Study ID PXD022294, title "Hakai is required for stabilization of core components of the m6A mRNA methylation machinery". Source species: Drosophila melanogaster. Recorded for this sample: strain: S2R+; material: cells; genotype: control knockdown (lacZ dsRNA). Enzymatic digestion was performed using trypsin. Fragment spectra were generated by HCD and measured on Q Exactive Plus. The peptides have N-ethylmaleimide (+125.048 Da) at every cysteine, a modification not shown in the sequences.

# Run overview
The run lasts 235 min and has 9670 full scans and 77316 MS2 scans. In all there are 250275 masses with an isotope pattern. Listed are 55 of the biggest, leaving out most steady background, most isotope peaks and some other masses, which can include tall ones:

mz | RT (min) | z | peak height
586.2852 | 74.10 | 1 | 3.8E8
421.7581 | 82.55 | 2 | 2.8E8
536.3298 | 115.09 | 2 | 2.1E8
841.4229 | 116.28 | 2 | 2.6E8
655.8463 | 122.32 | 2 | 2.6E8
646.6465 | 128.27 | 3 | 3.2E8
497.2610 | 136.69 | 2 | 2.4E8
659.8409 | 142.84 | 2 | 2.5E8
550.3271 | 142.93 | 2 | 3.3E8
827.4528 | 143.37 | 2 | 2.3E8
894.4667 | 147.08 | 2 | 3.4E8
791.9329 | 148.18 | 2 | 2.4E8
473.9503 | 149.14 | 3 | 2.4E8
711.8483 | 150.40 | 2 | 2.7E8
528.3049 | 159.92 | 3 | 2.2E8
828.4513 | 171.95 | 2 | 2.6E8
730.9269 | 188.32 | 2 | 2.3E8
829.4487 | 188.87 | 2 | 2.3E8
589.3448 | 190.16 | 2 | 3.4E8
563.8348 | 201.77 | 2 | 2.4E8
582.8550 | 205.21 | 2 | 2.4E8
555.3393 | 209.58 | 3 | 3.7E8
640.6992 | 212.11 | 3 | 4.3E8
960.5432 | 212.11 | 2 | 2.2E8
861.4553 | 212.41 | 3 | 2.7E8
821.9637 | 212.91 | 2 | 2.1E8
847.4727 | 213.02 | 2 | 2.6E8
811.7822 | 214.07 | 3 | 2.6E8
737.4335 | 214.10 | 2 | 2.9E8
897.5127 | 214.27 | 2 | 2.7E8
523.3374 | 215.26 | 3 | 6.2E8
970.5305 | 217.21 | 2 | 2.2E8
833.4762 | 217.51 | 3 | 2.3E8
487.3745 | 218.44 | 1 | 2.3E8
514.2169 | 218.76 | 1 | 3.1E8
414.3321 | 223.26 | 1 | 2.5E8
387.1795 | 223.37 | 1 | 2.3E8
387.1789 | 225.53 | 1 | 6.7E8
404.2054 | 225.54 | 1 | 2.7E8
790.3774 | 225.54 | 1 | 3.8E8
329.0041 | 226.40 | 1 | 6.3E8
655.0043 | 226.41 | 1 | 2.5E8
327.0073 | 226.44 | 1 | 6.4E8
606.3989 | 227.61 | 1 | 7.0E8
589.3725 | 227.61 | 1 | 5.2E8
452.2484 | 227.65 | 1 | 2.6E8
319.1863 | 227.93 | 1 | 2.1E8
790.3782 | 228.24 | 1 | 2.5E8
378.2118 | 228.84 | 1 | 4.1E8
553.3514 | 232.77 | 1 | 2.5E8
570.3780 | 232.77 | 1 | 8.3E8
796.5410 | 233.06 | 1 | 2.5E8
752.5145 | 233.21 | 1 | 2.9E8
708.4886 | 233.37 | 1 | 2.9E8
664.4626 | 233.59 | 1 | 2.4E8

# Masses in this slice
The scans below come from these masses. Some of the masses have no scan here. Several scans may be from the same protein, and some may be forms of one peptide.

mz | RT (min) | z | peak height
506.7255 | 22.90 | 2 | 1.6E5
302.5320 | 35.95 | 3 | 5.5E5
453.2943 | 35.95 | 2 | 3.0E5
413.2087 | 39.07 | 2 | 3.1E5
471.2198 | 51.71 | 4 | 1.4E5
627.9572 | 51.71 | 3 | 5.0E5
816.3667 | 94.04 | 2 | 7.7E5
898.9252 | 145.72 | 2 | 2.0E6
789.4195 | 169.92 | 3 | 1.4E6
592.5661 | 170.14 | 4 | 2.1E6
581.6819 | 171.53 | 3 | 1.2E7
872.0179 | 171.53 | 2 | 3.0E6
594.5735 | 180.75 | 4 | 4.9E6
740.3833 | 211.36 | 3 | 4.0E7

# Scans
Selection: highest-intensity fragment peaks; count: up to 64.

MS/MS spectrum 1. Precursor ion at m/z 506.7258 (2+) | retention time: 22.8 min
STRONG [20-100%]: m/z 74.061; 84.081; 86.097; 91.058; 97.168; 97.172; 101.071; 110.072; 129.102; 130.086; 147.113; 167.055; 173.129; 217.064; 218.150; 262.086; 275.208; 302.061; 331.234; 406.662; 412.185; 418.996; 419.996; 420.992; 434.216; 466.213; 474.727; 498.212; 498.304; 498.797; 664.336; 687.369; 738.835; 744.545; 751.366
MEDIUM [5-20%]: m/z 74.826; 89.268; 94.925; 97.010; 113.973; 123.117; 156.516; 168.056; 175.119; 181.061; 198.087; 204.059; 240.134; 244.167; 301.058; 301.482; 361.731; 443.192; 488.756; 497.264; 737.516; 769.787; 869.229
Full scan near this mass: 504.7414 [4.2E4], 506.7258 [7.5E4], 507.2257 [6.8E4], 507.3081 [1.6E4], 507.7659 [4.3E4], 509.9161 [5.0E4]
Match: M[+15.9949]NSM[+15.9949]ADLAK
Posterior probability: 85%
Other contenders: other 15%
Peak labels: immonium K-NH3 = 84.081, immonium L/I = 86.097, y1-H2O = 129.102, y1-NH3 = 130.086, y1 = 147.113, b2-CH4SO = 198.087, y2 = 218.150, b2 = 262.086, y3 = 331.234, precursor-CH4SO^2 = 474.727, precursor-NH3^2 = 498.212, y6 = 664.336, y7-CH4SO = 687.369, y7 = 751.366

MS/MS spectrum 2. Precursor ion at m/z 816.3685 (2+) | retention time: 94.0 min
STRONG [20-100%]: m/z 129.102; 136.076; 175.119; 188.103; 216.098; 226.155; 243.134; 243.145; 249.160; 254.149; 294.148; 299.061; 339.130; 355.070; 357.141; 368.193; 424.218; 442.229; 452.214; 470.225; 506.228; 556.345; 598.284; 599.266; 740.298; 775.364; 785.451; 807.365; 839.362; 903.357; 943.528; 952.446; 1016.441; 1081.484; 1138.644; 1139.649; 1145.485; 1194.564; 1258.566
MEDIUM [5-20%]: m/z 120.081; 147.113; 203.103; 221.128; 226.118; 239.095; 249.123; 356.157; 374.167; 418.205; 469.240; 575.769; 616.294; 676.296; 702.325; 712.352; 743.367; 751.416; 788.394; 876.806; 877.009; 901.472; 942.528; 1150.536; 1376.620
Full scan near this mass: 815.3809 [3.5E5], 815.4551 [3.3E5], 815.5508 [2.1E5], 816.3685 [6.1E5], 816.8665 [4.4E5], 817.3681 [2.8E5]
Match: QSGTLEIYSM[+15.9949]PDM[+15.9949]K
Posterior probability: 99%
Peak labels: y1-H2O = 129.102, immonium Y = 136.076, y1 = 147.113, a2 = 188.103, b2 = 216.098, internal LE = 243.134, y2 = 294.148, b4-H2O = 356.157, b4-NH3 = 357.141, b4 = 374.167, y4-CH4SO = 442.229, b5-H2O = 469.240, b5-NH3 = 470.225, y4 = 506.228, b6-H2O = 598.284, b6-NH3 = 599.266, b6 = 616.294, y6-CH4SO = 676.296, b7-NH3 = 712.352, y6 = 740.298, precursor-H2O^2 = 807.365, y7-CH4SO = 839.362, y7 = 903.357, y8-CH4SO = 952.446, y8 = 1016.441, y9-CH4SO = 1081.484, y9 = 1145.485, y10-CH4SO = 1194.564, y10 = 1258.566

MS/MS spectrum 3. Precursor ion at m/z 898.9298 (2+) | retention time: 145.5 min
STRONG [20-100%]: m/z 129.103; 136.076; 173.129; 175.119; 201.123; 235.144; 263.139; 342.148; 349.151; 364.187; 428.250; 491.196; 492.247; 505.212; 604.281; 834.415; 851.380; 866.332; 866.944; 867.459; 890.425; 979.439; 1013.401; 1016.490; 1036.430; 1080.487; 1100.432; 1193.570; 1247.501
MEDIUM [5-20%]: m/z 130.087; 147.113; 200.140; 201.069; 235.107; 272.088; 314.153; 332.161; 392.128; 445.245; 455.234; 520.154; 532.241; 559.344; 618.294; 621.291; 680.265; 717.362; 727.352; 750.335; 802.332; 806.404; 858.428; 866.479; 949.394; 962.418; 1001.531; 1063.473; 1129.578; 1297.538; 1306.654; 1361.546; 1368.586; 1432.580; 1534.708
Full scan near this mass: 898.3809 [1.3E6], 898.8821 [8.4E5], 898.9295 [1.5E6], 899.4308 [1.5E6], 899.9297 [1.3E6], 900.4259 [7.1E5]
Match: VYCLITQTEEPM[+15.9949]TK
Posterior probability: 99%
Peak labels: y1-H2O = 129.103, y1-NH3 = 130.087, immonium Y = 136.076, y1 = 147.113, a2 = 235.144, b2 = 263.139, internal CL-CO = 314.153, internal CL = 342.148, internal YC = 392.128, y4-CH4SO = 428.250, internal CLI = 455.234, b3 = 491.196, y4 = 492.247, internal YCL = 505.212, b4 = 604.281, internal YCLI = 618.294, y5 = 621.291, b5 = 717.362, y6 = 750.335, y7 = 851.380, y8-NH3 = 962.418, y8 = 979.439, y9-CH4SO = 1016.490, y9 = 1080.487, y10-CH4SO = 1129.578, y10 = 1193.570, y11 = 1306.654, y12 = 1534.708

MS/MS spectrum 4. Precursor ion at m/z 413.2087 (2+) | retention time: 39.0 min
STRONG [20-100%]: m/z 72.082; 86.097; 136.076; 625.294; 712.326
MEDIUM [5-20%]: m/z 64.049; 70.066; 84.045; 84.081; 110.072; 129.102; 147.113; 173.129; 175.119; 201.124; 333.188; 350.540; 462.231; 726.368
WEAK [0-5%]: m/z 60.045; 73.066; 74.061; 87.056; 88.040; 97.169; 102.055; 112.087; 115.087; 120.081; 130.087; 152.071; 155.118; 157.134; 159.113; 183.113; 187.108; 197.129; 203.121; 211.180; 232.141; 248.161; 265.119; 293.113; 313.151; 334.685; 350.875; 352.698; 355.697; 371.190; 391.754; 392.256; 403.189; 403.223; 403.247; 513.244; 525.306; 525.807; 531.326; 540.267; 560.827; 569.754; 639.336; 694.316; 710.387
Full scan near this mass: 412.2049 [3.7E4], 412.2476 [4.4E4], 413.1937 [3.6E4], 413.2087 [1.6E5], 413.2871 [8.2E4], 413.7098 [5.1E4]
Match: LSYEGTR
Posterior probability: 80%
Other contenders: other 20%
Peak labels: immonium S = 60.045, immonium T = 74.061, immonium E-H2O = 84.045, immonium L/I = 86.097, immonium E = 102.055, immonium R-NH3 = 112.087, immonium Y = 136.076, a2 = 173.129, y1 = 175.119, b2-H2O = 183.113, b2 = 201.124, internal YE-CO = 265.119, internal YE = 293.113, y5^2 = 313.151, y3 = 333.188, y4 = 462.231, y5 = 625.294, y6-H2O = 694.316, y6 = 712.326

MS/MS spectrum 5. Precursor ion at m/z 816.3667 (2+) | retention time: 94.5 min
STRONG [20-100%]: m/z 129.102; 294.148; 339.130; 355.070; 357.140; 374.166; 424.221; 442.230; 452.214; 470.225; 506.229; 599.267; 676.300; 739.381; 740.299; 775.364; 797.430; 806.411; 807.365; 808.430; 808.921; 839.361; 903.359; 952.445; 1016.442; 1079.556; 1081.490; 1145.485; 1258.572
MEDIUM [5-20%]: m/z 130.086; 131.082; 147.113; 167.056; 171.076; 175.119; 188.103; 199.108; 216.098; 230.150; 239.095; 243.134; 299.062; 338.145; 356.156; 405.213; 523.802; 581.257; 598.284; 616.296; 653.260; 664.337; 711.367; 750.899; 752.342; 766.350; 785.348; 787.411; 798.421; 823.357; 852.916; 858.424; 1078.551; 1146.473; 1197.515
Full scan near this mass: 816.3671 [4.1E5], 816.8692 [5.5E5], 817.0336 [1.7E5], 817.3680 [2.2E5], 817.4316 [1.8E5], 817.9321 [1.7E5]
Same precursor as scan 2 and at about the same time. Recurring here: scan 2's y1, y2, y4, y6, y7, y8, y9 and y10.
Match: QSGTLEIYSM[+15.9949]PDM[+15.9949]K
Posterior probability: 99%
Peak labels: y1-H2O = 129.102, y1-NH3 = 130.086, y1 = 147.113, a2 = 188.103, b2 = 216.098, y2-CH4SO = 230.150, internal LE = 243.134, y2 = 294.148, b4-H2O = 356.156, b4-NH3 = 357.140, b4 = 374.166, y4-CH4SO = 442.230, b5-NH3 = 470.225, y4 = 506.229, b6-H2O = 598.284, b6-NH3 = 599.267, b6 = 616.296, y5 = 653.260, y6-CH4SO = 676.300, b7-H2O = 711.367, y6 = 740.299, y13^2 = 752.342, precursor-H2O^2 = 807.365, y7-CH4SO = 839.361, y7 = 903.359, y8-CH4SO = 952.445, y8 = 1016.442, y9-CH4SO = 1081.490, y9 = 1145.485, y10 = 1258.572

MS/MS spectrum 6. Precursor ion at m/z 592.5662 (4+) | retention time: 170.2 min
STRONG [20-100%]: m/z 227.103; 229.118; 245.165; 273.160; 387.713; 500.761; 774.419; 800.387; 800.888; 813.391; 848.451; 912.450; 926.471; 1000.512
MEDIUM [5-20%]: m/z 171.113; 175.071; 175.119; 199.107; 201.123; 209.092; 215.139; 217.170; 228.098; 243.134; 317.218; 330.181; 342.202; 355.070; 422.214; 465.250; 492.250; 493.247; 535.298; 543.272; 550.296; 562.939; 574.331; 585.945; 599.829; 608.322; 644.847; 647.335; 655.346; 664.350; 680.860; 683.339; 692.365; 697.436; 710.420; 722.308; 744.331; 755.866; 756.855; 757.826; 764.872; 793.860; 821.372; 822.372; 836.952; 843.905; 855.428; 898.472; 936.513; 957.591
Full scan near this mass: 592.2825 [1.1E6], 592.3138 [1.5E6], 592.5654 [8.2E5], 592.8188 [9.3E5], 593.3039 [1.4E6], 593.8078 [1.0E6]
Match: GNIHIYDIIEVVPEPGKPM[+15.9949]TK with an M+1 precursor
Posterior probability: 98%
Peak labels: y6-H2O^2 = 330.181, internal DII = 342.202, y7^2 = 387.713, b4 = 422.214, y4 = 492.250, y9^2 = 500.761, b5 = 535.298, y10^2 = 550.296, y11^2 = 599.829, y12-H2O^2 = 655.346, y12^2 = 664.350, y7-CH4SO = 710.420, y7 = 774.419, b7 = 813.391, b8 = 926.471, y9-CH4SO = 936.513, y9 = 1000.512

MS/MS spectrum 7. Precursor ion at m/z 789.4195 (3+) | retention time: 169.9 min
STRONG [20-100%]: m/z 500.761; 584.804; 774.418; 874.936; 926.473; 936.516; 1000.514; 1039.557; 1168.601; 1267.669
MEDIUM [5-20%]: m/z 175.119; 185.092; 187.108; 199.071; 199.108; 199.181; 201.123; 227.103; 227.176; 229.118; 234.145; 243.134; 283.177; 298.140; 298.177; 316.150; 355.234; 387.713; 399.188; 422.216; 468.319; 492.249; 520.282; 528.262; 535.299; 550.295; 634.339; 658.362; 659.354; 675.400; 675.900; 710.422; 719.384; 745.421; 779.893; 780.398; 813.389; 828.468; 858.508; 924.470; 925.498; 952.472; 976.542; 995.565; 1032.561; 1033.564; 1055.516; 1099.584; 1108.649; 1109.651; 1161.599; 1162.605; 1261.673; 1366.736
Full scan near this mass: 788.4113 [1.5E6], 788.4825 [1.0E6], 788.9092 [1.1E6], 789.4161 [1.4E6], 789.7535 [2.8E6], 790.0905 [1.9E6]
Match: GNIHIYDIIEVVPEPGKPM[+15.9949]TK
Posterior probability: 99%
Peak labels: internal PE-CO = 199.108, internal II-CO = 199.181, internal DI-CO = 201.123, internal PE = 227.103, internal II = 227.176, internal DI = 229.118, internal IE = 243.134, internal PGK = 283.177, y7^2 = 387.713, b4 = 422.216, y4 = 492.249, y9^2 = 500.761, b9^2 = 520.282, b5 = 535.299, y10^2 = 550.295, b10^2 = 584.804, b11^2 = 634.339, y6-H2O = 659.354, y7-CH4SO = 710.422, y7 = 774.418, b7 = 813.389, b8 = 926.473, y9-CH4SO = 936.516, y9 = 1000.514, b9 = 1039.557, y10 = 1099.584, b10 = 1168.601, b11 = 1267.669, b12 = 1366.736

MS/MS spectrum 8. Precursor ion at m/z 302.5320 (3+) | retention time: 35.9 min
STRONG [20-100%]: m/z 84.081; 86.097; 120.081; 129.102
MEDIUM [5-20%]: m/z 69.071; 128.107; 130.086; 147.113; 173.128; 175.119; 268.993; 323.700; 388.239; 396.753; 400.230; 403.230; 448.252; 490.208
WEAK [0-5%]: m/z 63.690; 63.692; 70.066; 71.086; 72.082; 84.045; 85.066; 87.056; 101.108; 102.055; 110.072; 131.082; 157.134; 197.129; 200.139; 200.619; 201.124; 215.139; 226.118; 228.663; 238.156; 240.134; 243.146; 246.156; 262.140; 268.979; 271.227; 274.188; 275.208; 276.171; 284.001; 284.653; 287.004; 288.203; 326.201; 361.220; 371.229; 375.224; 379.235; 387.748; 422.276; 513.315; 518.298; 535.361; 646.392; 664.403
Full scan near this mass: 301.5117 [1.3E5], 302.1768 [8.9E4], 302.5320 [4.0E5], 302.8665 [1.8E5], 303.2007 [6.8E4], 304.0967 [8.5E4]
Match: IKEIFKK
Posterior probability: 99%
Peak labels: immonium E-H2O = 84.045, immonium K-NH3 = 84.081, immonium L/I = 86.097, immonium K = 101.108, immonium E = 102.055, immonium F = 120.081, y1-H2O = 129.102, y1-NH3 = 130.086, y1 = 147.113, y2 = 275.208, internal FK = 276.171, y5-H2O^2 = 323.700, b3 = 371.229, y6-H2O^2 = 387.748, y6-NH3^2 = 388.239, y6^2 = 396.753, y3 = 422.276, internal KEIF = 518.298, y4 = 535.361, y5-H2O = 646.392, y5 = 664.403

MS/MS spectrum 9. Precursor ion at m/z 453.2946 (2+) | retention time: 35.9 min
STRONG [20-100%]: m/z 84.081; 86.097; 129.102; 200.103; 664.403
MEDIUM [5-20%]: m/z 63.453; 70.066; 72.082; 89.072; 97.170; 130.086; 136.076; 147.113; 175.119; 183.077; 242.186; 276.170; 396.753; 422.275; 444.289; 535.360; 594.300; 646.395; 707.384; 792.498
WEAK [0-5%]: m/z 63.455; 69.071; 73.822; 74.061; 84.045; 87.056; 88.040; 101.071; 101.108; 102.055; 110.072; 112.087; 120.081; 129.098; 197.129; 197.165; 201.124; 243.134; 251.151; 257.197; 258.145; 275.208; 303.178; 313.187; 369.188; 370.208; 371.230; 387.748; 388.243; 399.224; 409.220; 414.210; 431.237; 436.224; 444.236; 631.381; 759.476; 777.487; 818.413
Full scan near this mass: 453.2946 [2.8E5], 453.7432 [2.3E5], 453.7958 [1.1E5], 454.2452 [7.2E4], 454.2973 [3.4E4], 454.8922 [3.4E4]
Same neutral mass as scan 8, at another charge and at about the same time. Shared peaks include scan 8's b3, y1, y2, y3, y4, y5 and y6^2.
Match: IKEIFKK
Posterior probability: 99%
Peak labels: immonium E-H2O = 84.045, immonium K-NH3 = 84.081, immonium L/I = 86.097, immonium K = 101.108, immonium E = 102.055, immonium F = 120.081, y1-H2O = 129.102, y1-NH3 = 130.086, y1 = 147.113, b2 = 242.186, y2-H2O = 257.197, y2 = 275.208, b3 = 371.230, y6-H2O^2 = 387.748, y6-NH3^2 = 388.243, y6^2 = 396.753, y3 = 422.275, precursor-H2O^2 = 444.289, y4 = 535.360, b5 = 631.381, y5-H2O = 646.395, y5 = 664.403, b6 = 759.476, y6 = 792.498
Probably co-isolated: AQLYQQR (2+, m/z 453.74): y1 = 175.119, b2 = 200.103, y2 = 303.178, b3 = 313.187, y3 = 431.237, y4 = 594.300, y5 = 707.384

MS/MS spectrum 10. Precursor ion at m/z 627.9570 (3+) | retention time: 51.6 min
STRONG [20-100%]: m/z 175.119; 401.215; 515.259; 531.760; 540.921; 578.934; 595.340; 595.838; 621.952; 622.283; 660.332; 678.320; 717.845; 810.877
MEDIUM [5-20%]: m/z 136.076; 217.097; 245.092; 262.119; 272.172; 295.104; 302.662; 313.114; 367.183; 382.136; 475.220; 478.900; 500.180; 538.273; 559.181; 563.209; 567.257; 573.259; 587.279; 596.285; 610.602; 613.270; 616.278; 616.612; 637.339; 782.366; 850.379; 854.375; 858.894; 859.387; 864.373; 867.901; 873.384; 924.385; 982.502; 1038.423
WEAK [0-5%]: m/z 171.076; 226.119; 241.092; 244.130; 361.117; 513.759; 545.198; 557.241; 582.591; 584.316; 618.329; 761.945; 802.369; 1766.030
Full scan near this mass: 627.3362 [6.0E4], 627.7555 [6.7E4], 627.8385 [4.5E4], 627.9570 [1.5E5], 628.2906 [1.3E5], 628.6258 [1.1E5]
Match: FNGEDKELSEESRGER
Posterior probability: 99%
Peak labels: y1 = 175.119, internal DK = 244.130, b2-NH3 = 245.092, b2 = 262.119, y5^2 = 302.662, y6^2 = 367.183, y8^2 = 475.220, y9^2 = 531.760, y14^3 = 540.921, b5-H2O = 545.198, b5 = 563.209, y15^3 = 578.934, y10^2 = 596.285, precursor-H2O^3 = 621.952, precursor-NH3^3 = 622.283, y11^2 = 660.332, y12^2 = 717.845, y13^2 = 782.366, y14-NH3^2 = 802.369, y14^2 = 810.877, b15^2 = 854.375, y15-H2O^2 = 858.894, y15-NH3^2 = 859.387, y15^2 = 867.901

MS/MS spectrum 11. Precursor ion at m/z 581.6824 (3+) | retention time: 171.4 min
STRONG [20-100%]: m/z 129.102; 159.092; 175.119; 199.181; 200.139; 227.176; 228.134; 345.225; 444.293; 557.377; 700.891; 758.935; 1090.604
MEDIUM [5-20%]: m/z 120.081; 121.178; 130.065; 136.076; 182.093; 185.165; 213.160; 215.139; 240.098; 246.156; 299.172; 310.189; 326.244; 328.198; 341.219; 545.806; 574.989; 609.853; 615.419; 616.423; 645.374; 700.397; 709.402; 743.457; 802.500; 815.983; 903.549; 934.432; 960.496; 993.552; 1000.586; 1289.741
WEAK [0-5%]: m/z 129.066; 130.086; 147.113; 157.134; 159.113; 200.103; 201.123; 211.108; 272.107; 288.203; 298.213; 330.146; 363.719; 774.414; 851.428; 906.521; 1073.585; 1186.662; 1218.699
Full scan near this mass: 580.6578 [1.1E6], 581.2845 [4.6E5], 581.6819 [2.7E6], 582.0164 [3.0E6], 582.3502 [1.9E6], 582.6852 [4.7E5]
Match: LLVQAKPSYWLVVAR
Posterior probability: 99%
Peak labels: immonium Y = 136.076, immonium W = 159.092, y1 = 175.119, internal LV-CO = 185.165, a2 = 199.181, internal QA = 200.103, internal AK = 200.139, internal LV = 213.160, b2 = 227.176, internal VQ = 228.134, y2 = 246.156, internal VQA = 299.172, b3 = 326.244, y3-NH3 = 328.198, internal LVQ = 341.219, y3 = 345.225, y6-NH3^2 = 363.719, y4 = 444.293, y9^2 = 545.806, y5 = 557.377, y10^2 = 609.853, y11^2 = 645.374, y12-H2O^2 = 700.397, y12-NH3^2 = 700.891, y12^2 = 709.402, y6 = 743.457, y13^2 = 758.935, y7 = 906.521, y8 = 993.552, b9 = 1000.586, y9-NH3 = 1073.585, y9 = 1090.604, b10 = 1186.662, y10 = 1218.699, y11 = 1289.741

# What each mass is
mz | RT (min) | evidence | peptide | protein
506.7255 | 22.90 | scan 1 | M[+15.9949]NSM[+15.9949]ADLAK | Cpsf160
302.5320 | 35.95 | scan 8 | IKEIFKK | Cpsf160
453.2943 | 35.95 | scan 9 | IKEIFKK | Cpsf160
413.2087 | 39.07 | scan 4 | LSYEGTR (uncertain) | Cpsf160, if the peptide is right
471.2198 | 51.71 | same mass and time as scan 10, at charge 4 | FNGEDKELSEESRGER | Cpsf160
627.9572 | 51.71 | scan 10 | FNGEDKELSEESRGER | Cpsf160
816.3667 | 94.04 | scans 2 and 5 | QSGTLEIYSM[+15.9949]PDM[+15.9949]K | Cpsf160
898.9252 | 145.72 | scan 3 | VYCLITQTEEPM[+15.9949]TK | Cpsf160
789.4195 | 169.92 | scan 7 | GNIHIYDIIEVVPEPGKPM[+15.9949]TK | Cpsf160
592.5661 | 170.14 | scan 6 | GNIHIYDIIEVVPEPGKPM[+15.9949]TK with an M+1 precursor | Cpsf160
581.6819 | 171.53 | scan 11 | LLVQAKPSYWLVVAR | Cpsf160
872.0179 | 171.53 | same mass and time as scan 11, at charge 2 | LLVQAKPSYWLVVAR | Cpsf160
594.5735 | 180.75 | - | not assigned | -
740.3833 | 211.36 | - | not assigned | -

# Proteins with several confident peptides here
- Scans 1, 2, 3, 5, 6, 7, 8, 9, 10 and 11: 7 peptides of Cleavage and polyadenylation specificity factor subunit 1 (Cpsf160, Q9V726). These scans cover residues 763-771, 784-812, 1046-1059, 1063-1078, 1150-1170 and 1173-1179 of its 1455 residues. Scan 4 may belong here too.